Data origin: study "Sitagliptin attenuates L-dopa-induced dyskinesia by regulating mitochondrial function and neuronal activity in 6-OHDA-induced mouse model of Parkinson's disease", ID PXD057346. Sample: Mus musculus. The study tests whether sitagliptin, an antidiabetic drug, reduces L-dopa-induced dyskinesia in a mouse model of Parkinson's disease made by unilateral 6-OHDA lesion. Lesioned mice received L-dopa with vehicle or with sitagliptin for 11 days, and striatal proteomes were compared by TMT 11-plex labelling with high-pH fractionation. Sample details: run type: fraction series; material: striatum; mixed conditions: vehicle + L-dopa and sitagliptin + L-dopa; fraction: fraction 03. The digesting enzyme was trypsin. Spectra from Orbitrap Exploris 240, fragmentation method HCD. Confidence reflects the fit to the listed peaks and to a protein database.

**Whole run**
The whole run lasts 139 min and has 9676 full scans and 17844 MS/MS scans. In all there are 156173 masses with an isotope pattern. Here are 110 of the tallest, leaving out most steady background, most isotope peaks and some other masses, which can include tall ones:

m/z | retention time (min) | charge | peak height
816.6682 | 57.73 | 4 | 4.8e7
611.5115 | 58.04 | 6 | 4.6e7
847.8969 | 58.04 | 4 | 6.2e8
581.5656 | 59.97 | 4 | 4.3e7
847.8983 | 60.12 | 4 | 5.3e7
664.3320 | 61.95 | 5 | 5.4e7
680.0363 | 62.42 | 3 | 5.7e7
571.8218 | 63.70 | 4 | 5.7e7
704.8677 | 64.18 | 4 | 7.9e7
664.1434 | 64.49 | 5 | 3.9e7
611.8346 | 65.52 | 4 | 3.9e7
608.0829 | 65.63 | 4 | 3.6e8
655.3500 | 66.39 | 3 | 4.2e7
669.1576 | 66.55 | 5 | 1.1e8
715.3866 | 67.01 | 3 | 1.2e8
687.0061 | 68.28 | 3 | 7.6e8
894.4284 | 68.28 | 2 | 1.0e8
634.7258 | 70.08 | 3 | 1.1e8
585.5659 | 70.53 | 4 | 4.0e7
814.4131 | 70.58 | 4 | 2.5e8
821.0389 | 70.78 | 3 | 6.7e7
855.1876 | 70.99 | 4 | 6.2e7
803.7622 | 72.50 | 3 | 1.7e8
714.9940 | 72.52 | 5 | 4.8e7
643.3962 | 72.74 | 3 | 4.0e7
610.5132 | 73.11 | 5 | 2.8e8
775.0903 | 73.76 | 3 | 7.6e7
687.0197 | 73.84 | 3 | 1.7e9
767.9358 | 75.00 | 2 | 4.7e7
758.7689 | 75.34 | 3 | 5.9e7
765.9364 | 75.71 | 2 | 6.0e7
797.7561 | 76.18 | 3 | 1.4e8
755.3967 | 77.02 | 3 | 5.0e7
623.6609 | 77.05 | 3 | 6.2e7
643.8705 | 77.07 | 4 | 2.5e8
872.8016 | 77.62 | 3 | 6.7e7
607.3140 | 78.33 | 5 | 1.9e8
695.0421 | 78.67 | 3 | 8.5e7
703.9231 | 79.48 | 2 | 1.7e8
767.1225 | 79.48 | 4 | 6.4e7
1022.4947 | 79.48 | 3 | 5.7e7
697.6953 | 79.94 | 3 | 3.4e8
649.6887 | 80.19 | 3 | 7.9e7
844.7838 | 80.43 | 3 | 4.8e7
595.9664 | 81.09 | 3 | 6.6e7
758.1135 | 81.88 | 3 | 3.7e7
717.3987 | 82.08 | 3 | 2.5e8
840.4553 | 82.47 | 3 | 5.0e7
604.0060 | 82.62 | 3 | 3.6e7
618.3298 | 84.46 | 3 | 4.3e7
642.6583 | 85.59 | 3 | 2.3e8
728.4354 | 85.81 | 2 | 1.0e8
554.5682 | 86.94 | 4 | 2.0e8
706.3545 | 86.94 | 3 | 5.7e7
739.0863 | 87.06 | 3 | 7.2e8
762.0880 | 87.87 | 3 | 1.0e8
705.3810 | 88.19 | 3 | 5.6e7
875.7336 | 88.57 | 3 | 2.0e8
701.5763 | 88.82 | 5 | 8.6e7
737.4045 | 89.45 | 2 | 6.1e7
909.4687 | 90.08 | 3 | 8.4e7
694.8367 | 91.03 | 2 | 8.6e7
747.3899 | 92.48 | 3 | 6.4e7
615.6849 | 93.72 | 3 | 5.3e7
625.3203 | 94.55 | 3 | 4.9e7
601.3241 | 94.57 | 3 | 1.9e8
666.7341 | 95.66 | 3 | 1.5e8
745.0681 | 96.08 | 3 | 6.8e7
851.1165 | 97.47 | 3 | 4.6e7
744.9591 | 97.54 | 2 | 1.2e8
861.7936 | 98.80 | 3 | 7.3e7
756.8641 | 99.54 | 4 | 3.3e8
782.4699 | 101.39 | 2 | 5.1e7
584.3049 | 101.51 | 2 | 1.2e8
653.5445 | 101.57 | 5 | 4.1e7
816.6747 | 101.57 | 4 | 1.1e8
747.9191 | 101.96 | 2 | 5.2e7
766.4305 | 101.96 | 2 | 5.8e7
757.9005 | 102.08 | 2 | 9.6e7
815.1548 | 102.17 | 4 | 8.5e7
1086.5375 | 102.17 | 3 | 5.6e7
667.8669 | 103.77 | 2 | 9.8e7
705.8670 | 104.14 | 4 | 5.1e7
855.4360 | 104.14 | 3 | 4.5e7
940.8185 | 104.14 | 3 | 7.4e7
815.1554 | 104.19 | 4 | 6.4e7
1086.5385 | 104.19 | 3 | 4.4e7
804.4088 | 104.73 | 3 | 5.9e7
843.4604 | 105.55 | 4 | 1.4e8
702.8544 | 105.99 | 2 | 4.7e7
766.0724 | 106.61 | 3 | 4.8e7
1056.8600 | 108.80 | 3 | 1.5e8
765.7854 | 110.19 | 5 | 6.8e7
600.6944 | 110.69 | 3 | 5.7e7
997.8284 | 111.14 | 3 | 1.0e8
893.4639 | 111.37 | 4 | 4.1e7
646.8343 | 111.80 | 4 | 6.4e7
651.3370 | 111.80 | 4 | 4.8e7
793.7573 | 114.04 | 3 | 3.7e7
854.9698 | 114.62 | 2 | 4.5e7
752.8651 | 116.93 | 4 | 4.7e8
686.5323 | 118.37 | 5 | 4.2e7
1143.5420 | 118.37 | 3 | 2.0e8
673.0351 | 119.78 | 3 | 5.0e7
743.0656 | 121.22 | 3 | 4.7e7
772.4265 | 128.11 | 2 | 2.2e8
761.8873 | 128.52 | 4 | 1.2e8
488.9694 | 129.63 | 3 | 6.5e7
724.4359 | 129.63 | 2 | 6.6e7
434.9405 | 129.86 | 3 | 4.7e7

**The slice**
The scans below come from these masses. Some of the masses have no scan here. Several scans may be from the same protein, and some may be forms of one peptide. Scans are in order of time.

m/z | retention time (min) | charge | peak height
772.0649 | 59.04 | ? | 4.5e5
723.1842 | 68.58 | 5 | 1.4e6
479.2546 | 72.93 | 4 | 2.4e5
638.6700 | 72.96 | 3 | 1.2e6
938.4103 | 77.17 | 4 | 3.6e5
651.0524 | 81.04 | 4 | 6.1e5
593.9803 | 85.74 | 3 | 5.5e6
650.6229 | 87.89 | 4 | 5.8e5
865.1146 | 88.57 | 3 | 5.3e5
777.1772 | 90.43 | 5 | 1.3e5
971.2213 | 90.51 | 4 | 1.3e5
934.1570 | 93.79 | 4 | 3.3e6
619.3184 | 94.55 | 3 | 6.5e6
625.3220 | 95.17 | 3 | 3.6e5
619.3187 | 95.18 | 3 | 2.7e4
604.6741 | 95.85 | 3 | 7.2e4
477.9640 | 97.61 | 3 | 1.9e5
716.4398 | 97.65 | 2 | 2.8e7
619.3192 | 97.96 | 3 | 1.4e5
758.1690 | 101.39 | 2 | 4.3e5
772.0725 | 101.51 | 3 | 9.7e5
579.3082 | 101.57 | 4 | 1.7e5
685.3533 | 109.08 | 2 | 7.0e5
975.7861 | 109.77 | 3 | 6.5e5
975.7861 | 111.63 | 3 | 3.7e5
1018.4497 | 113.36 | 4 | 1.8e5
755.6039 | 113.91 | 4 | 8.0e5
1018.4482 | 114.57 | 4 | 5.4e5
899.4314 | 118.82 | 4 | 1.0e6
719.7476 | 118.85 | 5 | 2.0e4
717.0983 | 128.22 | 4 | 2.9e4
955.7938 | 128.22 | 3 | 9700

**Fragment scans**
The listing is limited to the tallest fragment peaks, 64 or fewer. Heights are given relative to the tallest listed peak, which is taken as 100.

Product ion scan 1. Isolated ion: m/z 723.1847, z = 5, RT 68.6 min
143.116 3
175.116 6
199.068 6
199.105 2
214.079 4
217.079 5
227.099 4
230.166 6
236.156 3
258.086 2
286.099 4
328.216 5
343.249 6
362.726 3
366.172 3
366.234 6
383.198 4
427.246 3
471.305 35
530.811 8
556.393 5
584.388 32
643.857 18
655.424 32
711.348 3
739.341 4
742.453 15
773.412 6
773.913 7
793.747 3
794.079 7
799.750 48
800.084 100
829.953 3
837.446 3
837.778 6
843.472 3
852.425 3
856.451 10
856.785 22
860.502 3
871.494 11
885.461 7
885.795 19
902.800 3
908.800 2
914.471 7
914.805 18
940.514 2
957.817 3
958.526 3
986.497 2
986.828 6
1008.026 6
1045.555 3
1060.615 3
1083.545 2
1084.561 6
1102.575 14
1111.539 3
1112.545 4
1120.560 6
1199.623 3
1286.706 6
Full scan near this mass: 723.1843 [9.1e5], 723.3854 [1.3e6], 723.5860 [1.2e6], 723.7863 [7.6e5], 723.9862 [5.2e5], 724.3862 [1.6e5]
Explained peaks:
175.116,y1
199.068,internal SE-H2O
199.105,internal TP
217.079,internal SE
227.099,internal PE
230.166,whole tag
258.086,internal PC[Carbamidomethyl]
343.249,b1
366.234,y4++
383.198,internal PER
471.305,b2
530.811,y7++
556.393,a3
584.388,b3
643.857,y9++
655.424,b4
739.341,internal PERPC[Carbamidomethyl]V
742.453,b5
773.412,y12++
773.913,y12++ 13C
799.750,y19+++
800.084,y19+++ 13C
829.953,y13++
837.446,y20+++
837.778,y20+++ 13C
843.472,y5-NH3
856.451,y21+++
856.785,y21+++ 13C
860.502,y5
871.494,b6
885.461,y22+++
885.795,y22+++ 13C
914.471,y23+++
914.805,y23+++ 13C
940.514,b7-H2O
958.526,b7
986.497,y25+++
986.828,y25+++ 13C
1008.026,y16++
1045.555,b8
1060.615,y7
1084.561,b18++
1102.575,b9
1286.706,y9
Suggested sequence: [TMT6plex]-IQIASESSGIPERPC[Carbamidomethyl]VLTGTPESIEQAK[TMT6plex]R (confidence 99%)
Source protein: Far upstream element (FUSE) binding protein 3 (Fubp3, Q3TIX6)

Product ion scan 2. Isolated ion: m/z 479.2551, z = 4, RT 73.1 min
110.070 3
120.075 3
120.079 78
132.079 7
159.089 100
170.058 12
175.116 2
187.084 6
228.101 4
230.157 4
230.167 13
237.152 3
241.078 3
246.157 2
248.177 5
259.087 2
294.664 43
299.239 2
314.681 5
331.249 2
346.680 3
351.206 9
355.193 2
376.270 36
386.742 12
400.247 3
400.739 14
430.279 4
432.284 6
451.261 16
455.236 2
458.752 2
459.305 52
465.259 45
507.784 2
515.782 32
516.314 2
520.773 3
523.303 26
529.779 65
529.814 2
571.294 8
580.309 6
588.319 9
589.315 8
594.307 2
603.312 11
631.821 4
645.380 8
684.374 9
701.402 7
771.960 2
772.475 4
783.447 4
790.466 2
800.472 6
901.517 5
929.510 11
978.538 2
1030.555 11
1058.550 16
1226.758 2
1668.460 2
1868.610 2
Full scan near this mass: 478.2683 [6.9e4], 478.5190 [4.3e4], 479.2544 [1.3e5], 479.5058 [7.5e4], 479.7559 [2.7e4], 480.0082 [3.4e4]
Explained peaks:
120.079,imm. F
159.089,imm. W
230.167,whole tag
237.152,b2++
241.078,internal EE-H2O
259.087,internal EE
294.664,b3++
346.680,y3-NH3++
351.206,b4++
355.193,y3++
376.270,y1
400.739,b5++
459.305,y2-CH4SO
465.259,b6++
520.773,b7-H2O++
523.303,y2
529.779,b7++
571.294,b3-NH3
588.319,b3
594.307,b8-H2O++
603.312,b8++
645.380,y3-CH4SO
684.374,b4-NH3
701.402,b4
772.475,a5
783.447,b5-NH3
800.472,b5
901.517,a6
929.510,b6
1030.555,a7
1058.550,b7
Suggested sequence: [TMT6plex]-RSDLVEEFWM[Oxidation]K[TMT6plex] (confidence 99%)
Source protein: [F-actin]-monooxygenase MICAL3 (Mical3, Q8CJ19)

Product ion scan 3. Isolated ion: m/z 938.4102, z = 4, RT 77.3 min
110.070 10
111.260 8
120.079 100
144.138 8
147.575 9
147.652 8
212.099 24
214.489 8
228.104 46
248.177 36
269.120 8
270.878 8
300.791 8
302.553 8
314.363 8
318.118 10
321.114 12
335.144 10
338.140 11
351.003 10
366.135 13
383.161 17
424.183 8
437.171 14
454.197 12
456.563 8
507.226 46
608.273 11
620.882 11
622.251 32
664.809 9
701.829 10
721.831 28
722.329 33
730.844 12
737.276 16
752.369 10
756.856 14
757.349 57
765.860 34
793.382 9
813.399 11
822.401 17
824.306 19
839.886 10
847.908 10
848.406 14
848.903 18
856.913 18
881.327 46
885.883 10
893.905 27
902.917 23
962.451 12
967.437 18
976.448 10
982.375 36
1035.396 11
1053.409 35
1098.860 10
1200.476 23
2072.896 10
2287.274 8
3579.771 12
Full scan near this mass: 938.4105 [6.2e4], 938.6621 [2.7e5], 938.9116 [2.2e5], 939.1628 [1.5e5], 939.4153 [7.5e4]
Explained peaks:
110.070,imm. H
120.079,imm. F
212.099,internal PN
269.120,internal PNG
318.118,y2-NH3
335.144,y2
383.161,internal PNGN
454.197,internal PNGNA
507.226,y4
608.273,b9-NH3++
622.251,y5
664.809,b10-NH3++
721.831,b11-NH3++
722.329,b11-NH3++ 13C
737.276,y6
756.856,b12-H2O++
757.349,b12-NH3++
765.860,b12++
813.399,b13-H2O++
822.401,b13++
824.306,y7
881.327,y8
893.905,b14-NH3++
967.437,b15-NH3++
982.375,y9
1035.396,y10-H2O
1053.409,y10
1200.476,y11
Suggested sequence: [TMT6plex]-QTFTGHESDINAIC[Carbamidomethyl]FFPNGNAFATGSDDATC[Carbamidomethyl]R (confidence 90%)
Source protein: Guanine nucleotide-binding protein G(I)/G(S)/G(T) subunit beta-1 (Gnb1, P62874)

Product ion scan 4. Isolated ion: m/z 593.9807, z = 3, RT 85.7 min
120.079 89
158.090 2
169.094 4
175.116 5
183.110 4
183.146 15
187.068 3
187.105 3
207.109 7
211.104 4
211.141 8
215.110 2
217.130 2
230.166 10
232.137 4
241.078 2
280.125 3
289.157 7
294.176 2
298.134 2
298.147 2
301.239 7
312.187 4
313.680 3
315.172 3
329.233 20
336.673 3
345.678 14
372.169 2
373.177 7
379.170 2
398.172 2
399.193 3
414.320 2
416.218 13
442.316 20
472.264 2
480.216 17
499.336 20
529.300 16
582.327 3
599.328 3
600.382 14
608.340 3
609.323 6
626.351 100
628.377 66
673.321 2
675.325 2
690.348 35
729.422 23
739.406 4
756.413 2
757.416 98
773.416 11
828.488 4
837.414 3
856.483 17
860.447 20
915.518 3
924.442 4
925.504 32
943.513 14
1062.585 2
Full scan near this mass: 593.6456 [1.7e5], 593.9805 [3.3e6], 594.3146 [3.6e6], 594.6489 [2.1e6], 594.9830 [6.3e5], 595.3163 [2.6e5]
Explained peaks:
120.079,imm. F
158.090,y1-NH3
169.094,internal VS-H2O
175.116,y1
183.146,internal PL-CO
187.068,internal GE
187.105,internal VS
211.141,internal PL
215.110,y2-NH3
230.166,whole tag
232.137,y2
294.176,internal PLT-H2O
301.239,a1
312.187,internal PLT
313.680,y6-CH4SO++
315.172,y3-CH4SO
329.233,b1
336.673,y6-H2O++
345.678,y6++
379.170,y3
414.320,a2
416.218,y4-CH4SO
442.316,b2
480.216,y4
499.336,b3
529.300,y5-CH4SO
600.382,a4
626.351,y6-CH4SO
628.377,b4
673.321,y6-NH3
690.348,y6
729.422,a5
739.406,b5-H2O
757.416,b5
773.416,y7-CH4SO
828.488,a6
837.414,y7
856.483,b6
860.447,y8-CH4SO
915.518,a7
924.442,y8
925.504,b7-H2O
943.513,b7
Suggested sequence: [TMT6plex]-VLGEEVSFPLTM[Oxidation]GR (confidence 99%)
Source protein: cGMP-dependent 3',5'-cyclic phosphodiesterase (Pde2a, Q922S4)

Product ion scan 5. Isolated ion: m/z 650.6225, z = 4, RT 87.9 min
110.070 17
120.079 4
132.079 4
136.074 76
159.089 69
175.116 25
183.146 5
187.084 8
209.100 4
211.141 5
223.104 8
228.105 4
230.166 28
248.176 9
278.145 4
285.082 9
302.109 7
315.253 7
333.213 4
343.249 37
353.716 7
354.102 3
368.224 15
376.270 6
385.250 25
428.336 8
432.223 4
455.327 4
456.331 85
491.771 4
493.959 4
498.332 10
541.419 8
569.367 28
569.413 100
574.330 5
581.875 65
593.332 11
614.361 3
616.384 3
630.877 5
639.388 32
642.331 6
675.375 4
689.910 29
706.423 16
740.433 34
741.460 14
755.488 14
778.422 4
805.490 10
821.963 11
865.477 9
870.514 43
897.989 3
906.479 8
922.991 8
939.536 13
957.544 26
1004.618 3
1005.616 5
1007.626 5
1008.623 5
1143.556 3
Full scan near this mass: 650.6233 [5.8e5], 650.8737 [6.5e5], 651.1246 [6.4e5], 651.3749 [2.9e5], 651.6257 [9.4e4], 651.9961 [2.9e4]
Explained peaks:
110.070,imm. H
136.074,imm. Y
159.089,imm. W
175.116,y1
183.146,internal IP-CO
209.100,internal HA
211.141,internal IP
230.166,whole tag
302.109,internal WD
315.253,a1
343.249,b1
353.716,y6++
368.224,y3-NH3
385.250,y3
428.336,a2
456.331,b2
493.959,y11+++
498.332,y4
541.419,a3
569.367,y5
569.413,b3
574.330,internal TN[Deamidated]K[TMT6plex]
581.875,y8++
630.877,y9-NH3++
639.388,y9++
675.375,internal TTN[Deamidated]K[TMT6plex]
689.910,y10++
706.423,y6
740.433,y11++
755.488,b4
805.490,y7
821.963,y12++
865.477,y13++
870.514,b5
897.989,b11++
922.991,y14++
939.536,b6-H2O
957.544,b6
Suggested sequence: [TMT6plex]-LIIWDSYTTN[Deamidated]K[TMT6plex]VHAIPLR (confidence 99%)
Source protein: Guanine nucleotide-binding protein G(I)/G(S)/G(T) subunit beta-1 (Gnb1, P62874) (or a close relative)

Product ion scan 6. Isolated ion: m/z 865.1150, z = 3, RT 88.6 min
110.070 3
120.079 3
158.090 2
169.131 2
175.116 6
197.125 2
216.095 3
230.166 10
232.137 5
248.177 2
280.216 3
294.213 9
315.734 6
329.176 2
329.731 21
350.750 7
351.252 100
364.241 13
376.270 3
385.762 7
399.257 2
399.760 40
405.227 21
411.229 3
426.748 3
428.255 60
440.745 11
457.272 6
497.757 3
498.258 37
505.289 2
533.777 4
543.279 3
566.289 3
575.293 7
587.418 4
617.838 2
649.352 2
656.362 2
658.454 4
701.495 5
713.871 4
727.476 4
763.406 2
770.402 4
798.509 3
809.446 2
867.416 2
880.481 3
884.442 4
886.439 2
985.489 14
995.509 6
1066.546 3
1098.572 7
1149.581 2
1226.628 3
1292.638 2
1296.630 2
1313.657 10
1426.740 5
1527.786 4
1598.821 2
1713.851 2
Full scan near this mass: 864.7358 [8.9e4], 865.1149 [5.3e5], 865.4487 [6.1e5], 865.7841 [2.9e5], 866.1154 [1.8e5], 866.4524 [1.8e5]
Explained peaks:
158.090,y1-NH3
169.131,internal PV-CO
175.116,y1
197.125,internal PV
216.095,internal SQ
230.166,whole tag
232.137,y2
294.213,b1++
329.176,internal LSQ
329.731,b2++
405.227,b3++
411.229,y4-NH3
428.255,y4
440.745,b4++
498.258,b5++
533.777,b6++
543.279,y5
575.293,b7-H2O++
587.418,b1
656.362,y6
658.454,b2
713.871,y13++
770.402,y7
809.446,b3
867.416,y8-NH3
880.481,b4
884.442,y8
985.489,y9
995.509,b5
1066.546,b6
1098.572,y10
1149.581,b7-H2O
1226.628,y11
1296.630,y12-NH3
1313.657,y12
1426.740,y13
1527.786,y14
1598.821,y15
1713.851,y16
Suggested sequence: [TMT6plex]-K[TMT6plex]AC[Trioxidation]ADATLSQITNNIDPVGR (confidence 90%)
Source protein: Guanine nucleotide-binding protein G(I)/G(S)/G(T) subunit beta-1 (Gnb1, P62874)

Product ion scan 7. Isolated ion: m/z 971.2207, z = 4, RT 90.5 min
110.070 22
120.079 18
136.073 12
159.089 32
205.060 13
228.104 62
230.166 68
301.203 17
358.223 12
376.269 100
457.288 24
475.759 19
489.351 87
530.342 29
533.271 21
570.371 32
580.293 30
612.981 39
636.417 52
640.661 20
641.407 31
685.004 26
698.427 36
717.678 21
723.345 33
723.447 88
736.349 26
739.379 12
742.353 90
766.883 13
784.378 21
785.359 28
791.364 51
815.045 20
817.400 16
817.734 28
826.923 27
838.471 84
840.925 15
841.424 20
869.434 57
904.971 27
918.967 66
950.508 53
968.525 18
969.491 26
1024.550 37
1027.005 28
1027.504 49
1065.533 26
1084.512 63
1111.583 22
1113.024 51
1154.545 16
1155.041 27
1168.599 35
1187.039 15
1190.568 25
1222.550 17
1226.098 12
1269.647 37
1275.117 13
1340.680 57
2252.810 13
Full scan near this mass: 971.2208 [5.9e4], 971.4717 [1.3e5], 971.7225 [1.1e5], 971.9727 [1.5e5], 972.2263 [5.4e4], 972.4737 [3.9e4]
Explained peaks:
110.070,imm. H
120.079,imm. F
159.089,imm. W
205.060,internal GM[Oxidation]
230.166,whole tag
301.203,b1
358.223,b2
376.269,y1
457.288,b3
475.759,b8++
489.351,y2
533.271,b9++
570.371,b4
612.981,b16+++
636.417,y3
641.407,b5
685.004,b18+++
698.427,b6
723.345,b19+++
723.447,y4
742.353,b20+++
784.378,b13++
791.364,b21+++
815.045,b22+++
838.471,y5
840.925,b14++
841.424,b14++ 13C
869.434,b15++
918.967,b16++
950.508,b8
969.491,b17++
1024.550,y6
1027.005,b18++
1027.504,b18++ 13C
1065.533,b9
1084.512,b19++
1111.583,y7
1113.024,b20++
1168.599,y8
1269.647,y9
1340.680,y10
Suggested sequence: [TMT6plex]-AGVLAGHDN[Deamidated]RVSC[Carbamidomethyl]LGVTDDGM[Oxidation]AVATGSWDSFLK[TMT6plex] (confidence 99%)
Source protein: Guanine nucleotide-binding protein G(I)/G(S)/G(T) subunit beta-1 (Gnb1, P62874) (or a close relative)

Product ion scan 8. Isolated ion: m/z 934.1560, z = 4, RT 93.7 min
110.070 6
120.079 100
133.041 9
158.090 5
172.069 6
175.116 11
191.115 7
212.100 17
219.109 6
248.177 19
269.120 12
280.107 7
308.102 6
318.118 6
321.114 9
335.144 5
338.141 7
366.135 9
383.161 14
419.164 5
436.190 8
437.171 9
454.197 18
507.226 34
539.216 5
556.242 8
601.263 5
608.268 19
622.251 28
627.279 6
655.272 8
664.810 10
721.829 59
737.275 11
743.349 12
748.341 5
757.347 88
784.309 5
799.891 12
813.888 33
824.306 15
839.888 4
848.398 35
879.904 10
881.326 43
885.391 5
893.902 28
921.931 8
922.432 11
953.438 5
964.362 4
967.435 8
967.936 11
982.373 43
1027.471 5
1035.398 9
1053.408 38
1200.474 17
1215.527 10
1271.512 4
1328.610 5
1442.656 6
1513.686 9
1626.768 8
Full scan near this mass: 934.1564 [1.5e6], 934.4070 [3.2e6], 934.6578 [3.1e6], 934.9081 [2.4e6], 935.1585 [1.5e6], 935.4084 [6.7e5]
Relative to scan 3, the neutral mass is about 17.02 Da lighter. The peaks in common include scan 3's y4, y5, y6, y7, y8, y9, y10 and y11. Shifted by that mass, divided by the ion's charge: scan 3's b12++ to 757.347, b13++ to 813.888.
Explained peaks:
110.070,imm. H
120.079,imm. F
133.041,imm. C(cam)
158.090,y1-NH3
172.069,internal NG
175.116,y1
191.115,internal AF-CO
212.100,internal PN
219.109,internal AF
269.120,internal PNG
280.107,internal C[Carbamidomethyl]F-CO
308.102,internal C[Carbamidomethyl]F
318.118,y2-NH3
335.144,y2
383.161,internal PNGN
419.164,y3-NH3
436.190,y3
454.197,internal PNGNA
507.226,y4
601.263,internal PNGNAF
608.268,b9++
622.251,y5
664.810,b10++
721.829,b11++
737.275,y6
748.341,b12-H2O++
757.347,b12++
813.888,b13++
824.306,y7
881.326,y8
885.391,b14-NH3++
893.902,b14++
964.362,y9-H2O
967.435,b15++
967.936,b15++ 13C
982.373,y9
1035.398,y10-H2O
1053.408,y10
1200.474,y11
1215.527,b9
1271.512,y12
1328.610,b10
1442.656,b11
1513.686,b12
1626.768,b13
Suggested sequence: [TMT6plex]-Q[Ammonia-loss]TFTGHESDINAIC[Carbamidomethyl]FFPNGNAFATGSDDATC[Carbamidomethyl]R (confidence 65%); else something unlisted (confidence 35%)
Source protein: Guanine nucleotide-binding protein G(I)/G(S)/G(T) subunit beta-1 (Gnb1, P62874), if the peptide is right

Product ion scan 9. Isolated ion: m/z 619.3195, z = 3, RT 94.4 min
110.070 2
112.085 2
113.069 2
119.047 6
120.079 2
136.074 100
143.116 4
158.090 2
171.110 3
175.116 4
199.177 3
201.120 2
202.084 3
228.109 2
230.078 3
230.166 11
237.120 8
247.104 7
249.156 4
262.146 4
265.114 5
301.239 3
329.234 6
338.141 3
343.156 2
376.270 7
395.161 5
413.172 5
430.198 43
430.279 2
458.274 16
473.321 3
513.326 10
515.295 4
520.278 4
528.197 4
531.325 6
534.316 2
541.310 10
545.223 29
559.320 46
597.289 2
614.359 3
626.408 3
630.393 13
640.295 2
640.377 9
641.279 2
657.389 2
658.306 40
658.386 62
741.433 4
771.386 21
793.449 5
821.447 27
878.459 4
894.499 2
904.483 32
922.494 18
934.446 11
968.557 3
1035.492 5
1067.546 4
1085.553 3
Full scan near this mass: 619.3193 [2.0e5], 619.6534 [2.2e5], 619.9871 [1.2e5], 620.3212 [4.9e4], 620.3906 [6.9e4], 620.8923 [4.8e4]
Explained peaks:
112.085,imm. R-NH3
136.074,imm. Y
158.090,y1-NH3
175.116,y1
201.120,internal TV
230.166,whole tag
237.120,internal YT-CO
247.104,internal YT-H2O
262.146,y2
265.114,internal YT
301.239,a1
329.234,b1
413.172,y4-NH3
430.198,y4
430.279,a2
458.274,b2
528.197,y5-NH3
531.325,a3
541.310,b3-H2O
545.223,y5
559.320,b3
630.393,a4
640.295,y6-H2O
640.377,b4-H2O
641.279,y6-NH3
658.306,y6
658.386,b4
771.386,y7
793.449,a5
821.447,b5
894.499,a6
904.483,b6-H2O
922.494,b6
934.446,y8
1035.492,y9
1067.546,b7-H2O
1085.553,b7
Suggested sequence: [TMT6plex]-VETVYTYLLDGE[Dehydrated]SR (confidence 70%); else [TMT6plex]-VETVYTYLLDGES[Dehydrated]R (confidence 15%)
The fragments leave the site open.
Source protein: cGMP-dependent 3',5'-cyclic phosphodiesterase (Pde2a, Q922S4)

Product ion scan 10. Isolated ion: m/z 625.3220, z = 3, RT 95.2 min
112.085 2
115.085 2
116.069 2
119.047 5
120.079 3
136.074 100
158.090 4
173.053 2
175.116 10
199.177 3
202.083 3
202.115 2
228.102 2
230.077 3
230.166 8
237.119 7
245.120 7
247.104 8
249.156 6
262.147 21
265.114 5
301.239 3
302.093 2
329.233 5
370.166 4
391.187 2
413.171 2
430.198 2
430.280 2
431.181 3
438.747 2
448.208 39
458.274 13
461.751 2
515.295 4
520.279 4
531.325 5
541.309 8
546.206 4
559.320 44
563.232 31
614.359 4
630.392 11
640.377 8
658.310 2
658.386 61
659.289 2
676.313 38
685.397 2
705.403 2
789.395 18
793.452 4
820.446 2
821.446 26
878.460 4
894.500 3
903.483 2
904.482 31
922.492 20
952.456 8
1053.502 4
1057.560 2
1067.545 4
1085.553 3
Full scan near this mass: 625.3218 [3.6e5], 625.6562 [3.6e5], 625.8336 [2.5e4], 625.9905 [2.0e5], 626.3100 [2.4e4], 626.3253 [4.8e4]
Explained peaks:
112.085,imm. R-NH3
136.074,imm. Y
158.090,y1-NH3
173.053,internal DG
175.116,y1
230.166,whole tag
237.119,internal YT-CO
245.120,y2-NH3
247.104,internal YT-H2O
262.147,y2
265.114,internal YT
301.239,a1
302.093,internal DGE
329.233,b1
391.187,y3
430.198,y4-H2O
430.280,a2
431.181,y4-NH3
448.208,y4
458.274,b2
531.325,a3
541.309,b3-H2O
546.206,y5-NH3
559.320,b3
563.232,y5
630.392,a4
640.377,b4-H2O
658.310,y6-H2O
658.386,b4
659.289,y6-NH3
676.313,y6
789.395,y7
793.452,a5
821.446,b5
894.500,a6
904.482,b6-H2O
922.492,b6
952.456,y8
1053.502,y9
1057.560,a7
1067.545,b7-H2O
1085.553,b7
Suggested sequence: [TMT6plex]-VETVYTYLLDGESR (confidence 99%)
Source protein: cGMP-dependent 3',5'-cyclic phosphodiesterase (Pde2a, Q922S4)

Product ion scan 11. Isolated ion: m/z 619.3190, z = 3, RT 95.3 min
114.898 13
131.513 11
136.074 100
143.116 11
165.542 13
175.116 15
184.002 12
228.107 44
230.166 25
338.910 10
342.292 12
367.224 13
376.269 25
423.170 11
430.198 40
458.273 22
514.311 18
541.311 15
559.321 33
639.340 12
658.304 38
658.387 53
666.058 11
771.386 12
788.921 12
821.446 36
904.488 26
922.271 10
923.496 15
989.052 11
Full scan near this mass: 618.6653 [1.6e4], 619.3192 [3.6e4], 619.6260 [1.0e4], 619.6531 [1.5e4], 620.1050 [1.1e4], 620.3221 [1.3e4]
Against scan 10, this peptide measures about 18.01 Da lighter. Shared peaks include that scan's b2, b3, b4, b5 and y1. Moved by the same mass: scan 10's y4 to 430.198, y6 to 658.304, y7 to 771.386.
Explained peaks:
136.074,imm. Y
175.116,y1
230.166,whole tag
430.198,y4
458.273,b2
541.311,b3-H2O
559.321,b3
658.304,y6
658.387,b4
771.386,y7
821.446,b5
904.488,b6-H2O
Suggested sequence: [TMT6plex]-VETVYTYLLDGES[Dehydrated]R (confidence 70%); else [TMT6plex]-VETVYTYLLDGE[Dehydrated]SR (confidence 20%)
The fragments leave the site open.
Source protein: cGMP-dependent 3',5'-cyclic phosphodiesterase (Pde2a, Q922S4)

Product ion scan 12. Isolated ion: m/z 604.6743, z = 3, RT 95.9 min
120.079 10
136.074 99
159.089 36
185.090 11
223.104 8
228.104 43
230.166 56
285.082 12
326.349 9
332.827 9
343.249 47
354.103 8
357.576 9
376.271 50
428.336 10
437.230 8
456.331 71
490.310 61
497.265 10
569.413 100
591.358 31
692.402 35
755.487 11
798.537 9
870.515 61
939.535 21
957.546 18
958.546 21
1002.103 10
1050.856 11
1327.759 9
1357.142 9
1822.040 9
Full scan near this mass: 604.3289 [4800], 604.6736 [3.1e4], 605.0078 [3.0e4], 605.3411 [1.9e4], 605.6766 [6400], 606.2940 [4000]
Relative to scan 5, this peptide measures about 787.46 Da lighter. The peaks in common include that scan's b1, b2, b3, b4, b5 and b6.
Explained peaks:
136.074,imm. Y
159.089,imm. W
230.166,whole tag
343.249,b1
376.271,y1
428.336,a2
456.331,b2
490.310,y2
569.413,b3
591.358,y3
692.402,y4
755.487,b4
870.515,b5
939.535,b6-H2O
957.546,b6
958.546,b6 13C
Suggested sequence: [TMT6plex]-LIIWDSYTTNK[TMT6plex] (confidence 99%)
Source protein: Guanine nucleotide-binding protein G(I)/G(S)/G(T) subunit beta-1 (Gnb1, P62874) (or a close relative)

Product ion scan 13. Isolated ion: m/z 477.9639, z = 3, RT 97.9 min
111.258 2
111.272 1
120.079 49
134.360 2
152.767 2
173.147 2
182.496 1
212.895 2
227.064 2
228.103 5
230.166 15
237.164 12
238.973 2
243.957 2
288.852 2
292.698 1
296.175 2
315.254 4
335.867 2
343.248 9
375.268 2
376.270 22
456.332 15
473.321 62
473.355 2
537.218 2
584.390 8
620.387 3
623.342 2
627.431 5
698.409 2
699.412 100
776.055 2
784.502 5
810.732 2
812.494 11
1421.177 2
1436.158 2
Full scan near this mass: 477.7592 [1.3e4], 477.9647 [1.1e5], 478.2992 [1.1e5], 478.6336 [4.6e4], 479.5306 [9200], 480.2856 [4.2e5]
Explained peaks:
120.079,imm. F
230.166,whole tag
237.164,y2++
315.254,a1
343.248,b1
376.270,y1
456.332,b2
473.321,y2
584.390,b3
620.387,y3
699.412,b4
784.502,a5
812.494,b5
Suggested sequence: [TMT6plex]-LLQDLFPK[TMT6plex] (confidence 99%)
Source protein: cGMP-dependent 3',5'-cyclic phosphodiesterase (Pde2a, Q922S4)

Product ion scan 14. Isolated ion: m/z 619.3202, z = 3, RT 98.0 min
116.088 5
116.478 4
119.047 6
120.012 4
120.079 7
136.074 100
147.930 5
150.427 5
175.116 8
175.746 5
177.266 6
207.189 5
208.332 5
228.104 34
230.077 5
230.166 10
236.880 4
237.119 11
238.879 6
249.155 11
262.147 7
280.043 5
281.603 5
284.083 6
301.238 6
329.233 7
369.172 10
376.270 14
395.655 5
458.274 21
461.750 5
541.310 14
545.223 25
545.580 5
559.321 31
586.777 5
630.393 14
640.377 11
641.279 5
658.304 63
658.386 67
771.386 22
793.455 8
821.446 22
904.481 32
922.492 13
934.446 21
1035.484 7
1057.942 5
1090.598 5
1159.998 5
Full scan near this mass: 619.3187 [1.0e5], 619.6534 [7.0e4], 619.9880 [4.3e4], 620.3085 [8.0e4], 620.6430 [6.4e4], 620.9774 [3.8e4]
Compared with scan 10, the neutral mass is about 18.01 Da lighter. The peaks in common include scan 10's b1, b2, b3, b4, b5, b6, y1 and y2. Shifted by that mass: scan 10's y5 to 545.223, y6 to 658.304, y7 to 771.386, y8 to 934.446, y9 to 1035.484.
Explained peaks:
136.074,imm. Y
175.116,y1
230.166,whole tag
262.147,y2
284.083,internal D[Dehydrated]GE
301.238,a1
329.233,b1
458.274,b2
541.310,b3-H2O
545.223,y5
559.321,b3
630.393,a4
640.377,b4-H2O
641.279,y6-NH3
658.304,y6
658.386,b4
771.386,y7
793.455,a5
821.446,b5
904.481,b6-H2O
922.492,b6
934.446,y8
1035.484,y9
Suggested sequence: [TMT6plex]-VETVYTYLLD[Dehydrated]GESR (confidence 50%); else [TMT6plex]-VETVYTYLLDGE[Dehydrated]SR (confidence 25%); else [TMT6plex]-VETVYTYLLDGES[Dehydrated]R (confidence 10%)
The fragments leave the site open.
Source protein: cGMP-dependent 3',5'-cyclic phosphodiesterase (Pde2a, Q922S4)

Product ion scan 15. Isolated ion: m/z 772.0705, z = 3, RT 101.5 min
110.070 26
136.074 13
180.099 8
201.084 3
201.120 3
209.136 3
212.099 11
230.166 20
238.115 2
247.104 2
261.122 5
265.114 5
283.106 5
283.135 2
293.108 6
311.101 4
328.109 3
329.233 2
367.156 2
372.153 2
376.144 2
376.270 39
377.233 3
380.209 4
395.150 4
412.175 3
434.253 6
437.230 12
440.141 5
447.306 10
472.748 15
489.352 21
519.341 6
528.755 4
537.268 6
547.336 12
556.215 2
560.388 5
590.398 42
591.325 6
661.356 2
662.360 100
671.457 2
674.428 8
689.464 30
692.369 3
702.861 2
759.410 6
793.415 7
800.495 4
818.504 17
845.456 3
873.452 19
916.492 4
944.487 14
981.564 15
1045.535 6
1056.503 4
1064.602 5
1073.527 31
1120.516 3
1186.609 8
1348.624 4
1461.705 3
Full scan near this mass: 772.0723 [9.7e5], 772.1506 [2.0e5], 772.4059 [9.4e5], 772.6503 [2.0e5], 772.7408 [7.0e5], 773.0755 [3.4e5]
Explained peaks:
136.074,imm. Y
201.084,internal AE
201.120,internal VT
212.099,internal PN
230.166,whole tag
261.122,internal LM[Oxidation]
265.114,internal YE-CO
283.106,internal M[Oxidation]Y-CO
283.135,internal PNA
293.108,internal YE
311.101,internal M[Oxidation]Y
376.270,y1
377.233,b1
412.175,internal PNAE
434.253,b2
440.141,internal M[Oxidation]YE
489.352,y2
519.341,a3
547.336,b3
590.398,y3
662.360,b4
671.457,y4-H2O
689.464,y4
759.410,b5
800.495,y5-H2O
818.504,y5
845.456,a6
873.452,b6
916.492,a7
944.487,b7
981.564,y6
1045.535,a8
1056.503,b8-NH3
1064.602,y7-CH4SO
1073.527,b8
1186.609,b9
Suggested sequence: [TMT6plex]-FGIDPNAELM[Oxidation]YEVTLK[TMT6plex] (confidence 99%)
Source protein: Peptidyl-prolyl cis-trans isomerase FKBP5 (Fkbp5, Q64378)

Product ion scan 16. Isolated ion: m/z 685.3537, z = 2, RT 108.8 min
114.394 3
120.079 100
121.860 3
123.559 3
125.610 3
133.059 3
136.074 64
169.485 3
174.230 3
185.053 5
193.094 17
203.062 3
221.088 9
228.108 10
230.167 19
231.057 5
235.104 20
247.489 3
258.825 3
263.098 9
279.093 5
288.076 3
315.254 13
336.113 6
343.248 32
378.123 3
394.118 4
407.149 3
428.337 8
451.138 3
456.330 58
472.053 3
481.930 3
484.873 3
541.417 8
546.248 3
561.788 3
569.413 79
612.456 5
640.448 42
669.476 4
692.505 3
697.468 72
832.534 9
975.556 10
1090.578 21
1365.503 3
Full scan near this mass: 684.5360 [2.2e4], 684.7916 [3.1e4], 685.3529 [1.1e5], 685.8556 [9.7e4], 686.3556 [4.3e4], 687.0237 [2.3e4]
Explained peaks:
120.079,imm. F
133.059,y1
136.074,imm. Y
193.094,internal GY-CO
203.062,internal DD-CO
221.088,internal GY
230.167,whole tag
231.057,internal DD
263.098,y2-NH3
279.093,internal YD
315.254,a1
336.113,internal GYD
343.248,b1
378.123,y3-NH3
394.118,internal YDD
407.149,internal AGYD
428.337,a2
451.138,internal GYDD
456.330,b2
541.417,a3
569.413,b3
612.456,a4
640.448,b4
669.476,a5
697.468,b5
975.556,b7
1090.578,b8
Suggested sequence: [TMT6plex]-LLLAGYDDFN (confidence 99%)
Source protein: Guanine nucleotide-binding protein G(I)/G(S)/G(T) subunit beta-1 (Gnb1, P62874) (or a close relative)

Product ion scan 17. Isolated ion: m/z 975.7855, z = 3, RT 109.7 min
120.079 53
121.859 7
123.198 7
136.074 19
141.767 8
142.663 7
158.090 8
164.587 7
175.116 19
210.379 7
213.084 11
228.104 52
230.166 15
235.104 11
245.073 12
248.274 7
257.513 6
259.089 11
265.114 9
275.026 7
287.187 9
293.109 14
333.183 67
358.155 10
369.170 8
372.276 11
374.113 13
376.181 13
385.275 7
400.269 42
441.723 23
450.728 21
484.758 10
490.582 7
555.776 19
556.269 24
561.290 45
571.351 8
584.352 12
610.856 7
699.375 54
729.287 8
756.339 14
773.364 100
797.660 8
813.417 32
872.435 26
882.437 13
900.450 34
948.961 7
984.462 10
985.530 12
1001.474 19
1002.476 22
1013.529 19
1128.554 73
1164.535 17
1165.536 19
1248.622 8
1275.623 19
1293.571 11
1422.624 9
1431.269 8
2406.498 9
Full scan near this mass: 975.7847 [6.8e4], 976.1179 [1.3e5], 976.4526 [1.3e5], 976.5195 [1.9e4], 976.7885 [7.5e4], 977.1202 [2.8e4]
Explained peaks:
120.079,imm. F
136.074,imm. Y
158.090,y1-NH3
175.116,y1
213.084,internal PD
230.166,whole tag
245.073,internal DE
259.089,internal EE
265.114,internal EY-CO
287.187,b1
293.109,internal EY
333.183,y3
358.155,internal LDE
372.276,a2
374.113,internal DEE
376.181,internal LDF
400.269,b2
561.290,y5
584.352,b4
699.375,b5
756.339,y7-NH3
773.364,y7
813.417,b6
872.435,y8
882.437,b7-H2O
900.450,b7
985.530,a8
1001.474,y9
1002.476,y9 13C
1013.529,b8
1128.554,b9
1164.535,y10
1165.536,y10 13C
1275.623,b10
1293.571,y11
1422.624,y12
Suggested sequence: [TMT6plex]-GLPSN[Deamidated]NSLDFLDEEYEVPDLDGTR (confidence 98%)
Source protein: cGMP-dependent 3',5'-cyclic phosphodiesterase (Pde2a, Q922S4)

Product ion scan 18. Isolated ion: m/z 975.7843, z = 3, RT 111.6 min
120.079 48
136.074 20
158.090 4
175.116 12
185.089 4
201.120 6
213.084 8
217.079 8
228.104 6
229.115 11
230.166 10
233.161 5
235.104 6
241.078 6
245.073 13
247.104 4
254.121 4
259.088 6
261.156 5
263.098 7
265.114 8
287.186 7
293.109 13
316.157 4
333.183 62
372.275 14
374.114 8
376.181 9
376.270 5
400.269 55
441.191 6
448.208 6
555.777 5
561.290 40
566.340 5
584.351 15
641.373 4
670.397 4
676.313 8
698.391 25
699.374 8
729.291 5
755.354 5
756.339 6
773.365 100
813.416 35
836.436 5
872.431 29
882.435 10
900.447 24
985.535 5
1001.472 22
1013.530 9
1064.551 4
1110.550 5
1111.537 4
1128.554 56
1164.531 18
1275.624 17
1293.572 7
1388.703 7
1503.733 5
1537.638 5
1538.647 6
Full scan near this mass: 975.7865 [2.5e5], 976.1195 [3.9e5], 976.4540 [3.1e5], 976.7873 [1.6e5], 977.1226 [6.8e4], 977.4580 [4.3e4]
Same precursor as scan 17, but 2 min later. A modification may sit on another residue here, which would move the fragments between the two sites. Shared peaks include that scan's y1, y3, y5, y7, y8, y9, y10 and y11.
Explained peaks:
120.079,imm. F
136.074,imm. Y
158.090,y1-NH3
175.116,y1
185.089,internal PS
201.120,internal SL
213.084,internal PD
217.079,internal DE-CO
229.115,internal LD
230.166,whole tag
233.161,internal FL-CO
235.104,internal DF-CO
241.078,internal EE-H2O
245.073,internal DE
259.088,internal EE
261.156,internal FL
263.098,internal DF
265.114,internal EY-CO
287.186,b1
293.109,internal EY
316.157,y3-NH3
333.183,y3
372.275,a2
374.114,internal DEE
376.181,internal LDF
400.269,b2
441.191,internal EVPD
448.208,y4
561.290,y5
566.340,b4-H2O
584.351,b4
670.397,a5
676.313,y6
698.391,b5
755.354,y7-H2O
756.339,y7-NH3
773.365,y7
813.416,b6
872.431,y8
882.435,b7-H2O
900.447,b7
985.535,a8
1001.472,y9
1013.530,b8
1110.550,b9-H2O
1111.537,b9-NH3
1128.554,b9
1164.531,y10
1275.624,b10
1293.572,y11
1388.703,b11
1503.733,b12
1537.638,y13
1538.647,y13 13C
Suggested sequence: [TMT6plex]-GLPSNN[Deamidated]SLDFLDEEYEVPDLDGTR (confidence 85%); else [TMT6plex]-GLPSN[Deamidated]NSLDFLDEEYEVPDLDGTR (confidence 15%)
The fragments leave the site open.
Source protein: cGMP-dependent 3',5'-cyclic phosphodiesterase (Pde2a, Q922S4)

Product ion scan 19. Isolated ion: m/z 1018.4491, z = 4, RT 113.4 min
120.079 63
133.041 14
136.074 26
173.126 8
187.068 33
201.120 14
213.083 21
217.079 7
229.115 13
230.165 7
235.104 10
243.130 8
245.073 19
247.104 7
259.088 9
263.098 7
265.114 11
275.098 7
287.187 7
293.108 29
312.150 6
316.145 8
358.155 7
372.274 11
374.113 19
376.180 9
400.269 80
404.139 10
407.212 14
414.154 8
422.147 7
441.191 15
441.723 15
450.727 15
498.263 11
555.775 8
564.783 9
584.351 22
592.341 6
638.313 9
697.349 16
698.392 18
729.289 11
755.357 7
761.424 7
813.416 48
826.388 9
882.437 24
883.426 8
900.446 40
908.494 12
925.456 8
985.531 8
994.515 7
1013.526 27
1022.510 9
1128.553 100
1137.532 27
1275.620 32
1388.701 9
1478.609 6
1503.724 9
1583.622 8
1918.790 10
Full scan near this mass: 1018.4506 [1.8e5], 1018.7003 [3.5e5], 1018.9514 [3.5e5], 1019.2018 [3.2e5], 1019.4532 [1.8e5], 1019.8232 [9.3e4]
Relative to scan 17, this peptide measures about 1145.43 Da heavier. Shared peaks include scan 17's b1, b2, b4, b6, b7, b8, b9 and b10. Shifted by that mass: that scan's y3 to 1478.609 (y14 here), y7 to 1918.790 (y18 here).
Explained peaks:
120.079,imm. F
133.041,imm. C(cam)
136.074,imm. Y
173.126,internal SL-CO
187.068,y2-H2O
201.120,internal SL
213.083,internal PD
217.079,internal DE-CO
229.115,internal LD
230.165,whole tag
235.104,internal DF-CO
243.130,internal LE
245.073,internal DE
259.088,internal EE
263.098,internal DF
265.114,internal EY-CO
275.098,internal EY-H2O
287.187,b1
293.108,internal EY
312.150,internal VPD
316.145,internal N[Deamidated]SL
358.155,internal LDE
372.274,a2
374.113,internal DEE
376.180,internal LDF
400.269,b2
404.139,internal EEY-H2O
414.154,internal PSNN[Deamidated]
422.147,internal EEY
441.191,internal EVPD
584.351,b4
698.392,b5
813.416,b6
882.437,b7-H2O
883.426,b7-NH3
900.446,b7
985.531,a8
1013.526,b8
1128.553,b9
1275.620,b10
1388.701,b11
1478.609,y14
1503.724,b12
1918.790,y18
Suggested sequence: [TMT6plex]-GLPSNN[Deamidated]SLDFLDEEYEVPDLDGTRAPVN[Deamidated]GC[Carbamidomethyl]C[Carbamidomethyl]SLEG (confidence 85%); else something unlisted (confidence 15%)
Source protein: cGMP-dependent 3',5'-cyclic phosphodiesterase (Pde2a, Q922S4)

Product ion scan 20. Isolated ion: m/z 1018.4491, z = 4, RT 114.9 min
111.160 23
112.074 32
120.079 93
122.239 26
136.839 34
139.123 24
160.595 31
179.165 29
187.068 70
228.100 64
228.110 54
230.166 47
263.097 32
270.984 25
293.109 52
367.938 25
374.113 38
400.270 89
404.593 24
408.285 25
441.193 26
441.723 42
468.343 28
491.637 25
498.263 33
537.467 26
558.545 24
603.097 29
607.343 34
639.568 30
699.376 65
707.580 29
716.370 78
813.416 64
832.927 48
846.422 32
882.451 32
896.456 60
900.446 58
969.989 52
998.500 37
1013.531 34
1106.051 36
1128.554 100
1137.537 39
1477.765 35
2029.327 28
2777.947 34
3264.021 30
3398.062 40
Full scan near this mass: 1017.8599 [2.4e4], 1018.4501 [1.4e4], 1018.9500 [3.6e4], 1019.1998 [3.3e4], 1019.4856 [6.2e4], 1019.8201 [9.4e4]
The same precursor as scan 19, but 2 min later. A modification may sit on another residue here, which would move the fragments between the two sites. Recurring here: scan 19's b2, b6, b7, b8 and b9.
Explained peaks:
120.079,imm. F
187.068,y2-H2O
230.166,whole tag
374.113,internal DEE
400.270,b2
441.193,internal EVPD
699.376,b5
813.416,b6
900.446,b7
1013.531,b8
1128.554,b9
Suggested sequence: [TMT6plex]-GLPSN[Deamidated]NSLDFLDEEYEVPDLDGTRAPVN[Deamidated]GC[Carbamidomethyl]C[Carbamidomethyl]SLEG (confidence 55%); else something unlisted (confidence 45%)
Source protein: cGMP-dependent 3',5'-cyclic phosphodiesterase (Pde2a, Q922S4), if the peptide is right

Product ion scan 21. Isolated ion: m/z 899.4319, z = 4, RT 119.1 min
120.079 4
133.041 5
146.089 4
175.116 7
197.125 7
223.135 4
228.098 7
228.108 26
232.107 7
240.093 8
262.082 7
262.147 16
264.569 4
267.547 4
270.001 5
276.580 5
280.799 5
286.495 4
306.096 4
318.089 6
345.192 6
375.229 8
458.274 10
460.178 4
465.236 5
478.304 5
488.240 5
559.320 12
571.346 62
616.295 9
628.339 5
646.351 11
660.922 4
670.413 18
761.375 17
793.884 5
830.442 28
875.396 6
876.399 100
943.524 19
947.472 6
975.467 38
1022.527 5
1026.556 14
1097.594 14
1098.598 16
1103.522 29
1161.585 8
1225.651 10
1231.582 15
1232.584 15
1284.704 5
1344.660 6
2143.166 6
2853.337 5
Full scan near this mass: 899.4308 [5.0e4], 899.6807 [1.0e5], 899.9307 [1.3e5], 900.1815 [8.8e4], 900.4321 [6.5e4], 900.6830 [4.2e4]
Explained peaks:
133.041,imm. C(cam)
175.116,y1
197.125,internal VP
262.082,internal NM[Oxidation]
262.147,y2
318.089,internal SDD
345.192,b1
375.229,y3
458.274,b2
460.178,internal LGC[Carbamidomethyl]E
559.320,b3
571.346,y5
628.339,b4-H2O
646.351,b4
670.413,y6
761.375,b5
830.442,y7
876.399,b6
943.524,y8
947.472,a7
975.467,b7
1026.556,y9-CH4SO
1097.594,y10-CH4SO
1098.598,y10-CH4SO 13C
1103.522,b8
1161.585,y10
1225.651,y11-CH4SO
1231.582,b9
1232.584,b9 13C
1344.660,b10
Suggested sequence: [TMT6plex]-DLTSDDVQQLQNM[Oxidation]LGC[Carbamidomethyl]ELQAM[Oxidation]LC[Carbamidomethyl]VPVISR (confidence 99%)
Source protein: cGMP-dependent 3',5'-cyclic phosphodiesterase (Pde2a, Q922S4)

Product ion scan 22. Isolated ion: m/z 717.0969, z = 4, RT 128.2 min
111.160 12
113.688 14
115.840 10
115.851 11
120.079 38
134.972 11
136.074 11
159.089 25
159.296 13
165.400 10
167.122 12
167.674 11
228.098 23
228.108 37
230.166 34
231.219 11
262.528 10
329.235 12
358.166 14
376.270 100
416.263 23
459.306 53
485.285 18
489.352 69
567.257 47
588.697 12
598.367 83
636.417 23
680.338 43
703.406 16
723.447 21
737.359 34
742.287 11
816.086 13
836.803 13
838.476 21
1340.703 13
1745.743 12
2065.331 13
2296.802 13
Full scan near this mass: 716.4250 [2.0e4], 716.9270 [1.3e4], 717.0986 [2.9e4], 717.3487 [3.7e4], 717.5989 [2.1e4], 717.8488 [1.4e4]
Relative to scan 7, this peptide measures about 1016.50 Da lighter. The peaks in common include that scan's y1, y2, y3, y4 and y5.
Explained peaks:
120.079,imm. F
159.089,imm. W
230.166,whole tag
329.235,b1
376.270,y1
416.263,b2
489.352,y2
567.257,b3
636.417,y3
680.338,b4
723.447,y4
737.359,b5
838.476,y5
Suggested sequence: [TMT6plex]-VSC[Trioxidation]LGVTDDGMAVATGSWDSFLK[TMT6plex] (confidence 90%)
Source protein: Guanine nucleotide-binding protein G(I)/G(S)/G(T) subunit beta-1 (Gnb1, P62874) (or a close relative)

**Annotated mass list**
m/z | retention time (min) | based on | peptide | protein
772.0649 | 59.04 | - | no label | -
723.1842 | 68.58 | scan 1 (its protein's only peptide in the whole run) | [TMT6plex]-IQIASESSGIPERPC[Carbamidomethyl]VLTGTPESIEQAK[TMT6plex]R | Fubp3 (rests on one peptide)
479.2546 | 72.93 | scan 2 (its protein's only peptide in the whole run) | [TMT6plex]-RSDLVEEFWM[Oxidation]K[TMT6plex] | Mical3 (rests on one peptide)
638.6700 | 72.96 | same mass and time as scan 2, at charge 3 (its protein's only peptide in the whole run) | [TMT6plex]-RSDLVEEFWM[Oxidation]K[TMT6plex] | Mical3 (rests on one peptide)
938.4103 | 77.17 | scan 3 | [TMT6plex]-QTFTGHESDINAIC[Carbamidomethyl]FFPNGNAFATGSDDATC[Carbamidomethyl]R | Gnb1
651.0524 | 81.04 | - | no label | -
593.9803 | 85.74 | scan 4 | [TMT6plex]-VLGEEVSFPLTM[Oxidation]GR | Pde2a
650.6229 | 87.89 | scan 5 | [TMT6plex]-LIIWDSYTTN[Deamidated]K[TMT6plex]VHAIPLR | Gnb1 (or a close relative)
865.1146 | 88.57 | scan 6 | [TMT6plex]-K[TMT6plex]AC[Trioxidation]ADATLSQITNNIDPVGR | Gnb1
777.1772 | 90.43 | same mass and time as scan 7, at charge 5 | [TMT6plex]-AGVLAGHDN[Deamidated]RVSC[Carbamidomethyl]LGVTDDGM[Oxidation]AVATGSWDSFLK[TMT6plex] | Gnb1 (or a close relative)
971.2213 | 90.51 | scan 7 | [TMT6plex]-AGVLAGHDN[Deamidated]RVSC[Carbamidomethyl]LGVTDDGM[Oxidation]AVATGSWDSFLK[TMT6plex] | Gnb1 (or a close relative)
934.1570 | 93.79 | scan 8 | [TMT6plex]-Q[Ammonia-loss]TFTGHESDINAIC[Carbamidomethyl]FFPNGNAFATGSDDATC[Carbamidomethyl]R (uncertain) | Gnb1, if the peptide is right
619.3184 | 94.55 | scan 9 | [TMT6plex]-VETVYTYLLDGE[Dehydrated]SR (site uncertain) | Pde2a
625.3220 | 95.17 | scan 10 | [TMT6plex]-VETVYTYLLDGESR | Pde2a
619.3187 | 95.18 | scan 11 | [TMT6plex]-VETVYTYLLDGES[Dehydrated]R (site uncertain) | Pde2a
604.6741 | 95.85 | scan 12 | [TMT6plex]-LIIWDSYTTNK[TMT6plex] | Gnb1 (or a close relative)
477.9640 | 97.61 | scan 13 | [TMT6plex]-LLQDLFPK[TMT6plex] | Pde2a
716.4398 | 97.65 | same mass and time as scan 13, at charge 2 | [TMT6plex]-LLQDLFPK[TMT6plex] | Pde2a
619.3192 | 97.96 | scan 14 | [TMT6plex]-VETVYTYLLD[Dehydrated]GESR (site uncertain) | Pde2a
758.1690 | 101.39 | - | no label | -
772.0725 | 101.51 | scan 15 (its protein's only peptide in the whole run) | [TMT6plex]-FGIDPNAELM[Oxidation]YEVTLK[TMT6plex] | Fkbp5 (rests on one peptide)
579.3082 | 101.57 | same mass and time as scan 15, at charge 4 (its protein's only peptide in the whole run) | [TMT6plex]-FGIDPNAELM[Oxidation]YEVTLK[TMT6plex] | Fkbp5 (rests on one peptide)
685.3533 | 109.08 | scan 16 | [TMT6plex]-LLLAGYDDFN | Gnb1 (or a close relative)
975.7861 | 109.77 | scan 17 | [TMT6plex]-GLPSN[Deamidated]NSLDFLDEEYEVPDLDGTR | Pde2a
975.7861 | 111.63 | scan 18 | [TMT6plex]-GLPSNN[Deamidated]SLDFLDEEYEVPDLDGTR (site uncertain) | Pde2a
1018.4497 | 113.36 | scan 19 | [TMT6plex]-GLPSNN[Deamidated]SLDFLDEEYEVPDLDGTRAPVN[Deamidated]GC[Carbamidomethyl]C[Carbamidomethyl]SLEG | Pde2a
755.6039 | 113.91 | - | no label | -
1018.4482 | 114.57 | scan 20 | [TMT6plex]-GLPSN[Deamidated]NSLDFLDEEYEVPDLDGTRAPVN[Deamidated]GC[Carbamidomethyl]C[Carbamidomethyl]SLEG (uncertain) | Pde2a, if the peptide is right
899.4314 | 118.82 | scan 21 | [TMT6plex]-DLTSDDVQQLQNM[Oxidation]LGC[Carbamidomethyl]ELQAM[Oxidation]LC[Carbamidomethyl]VPVISR | Pde2a
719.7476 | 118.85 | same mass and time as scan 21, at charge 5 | [TMT6plex]-DLTSDDVQQLQNM[Oxidation]LGC[Carbamidomethyl]ELQAM[Oxidation]LC[Carbamidomethyl]VPVISR | Pde2a
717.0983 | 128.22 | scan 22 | [TMT6plex]-VSC[Trioxidation]LGVTDDGMAVATGSWDSFLK[TMT6plex] | Gnb1 (or a close relative)
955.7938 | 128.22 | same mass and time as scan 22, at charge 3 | [TMT6plex]-VSC[Trioxidation]LGVTDDGMAVATGSWDSFLK[TMT6plex] | Gnb1 (or a close relative)

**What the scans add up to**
- Scans 3, 5, 6, 7, 12, 16 and 22: 7 peptides of Guanine nucleotide-binding protein G(I)/G(S)/G(T) subunit beta-1 (Gnb1, P62874). These scans cover residues 23-42, 79-96, 220-251, 284-293 and 305-337 of its 340 residues. 5 of the peptides could also come from a close relative. Scan 8 may belong here too.
- Scans 4, 9, 10, 11, 13, 14, 17, 18, 19 and 21: 6 peptides of cGMP-dependent 3',5'-cyclic phosphodiesterase (Pde2a, Q922S4). These scans cover residues 76-89, 277-290, 305-333, 872-879 and 905-939 of its 939 residues. Scan 20 may belong here too.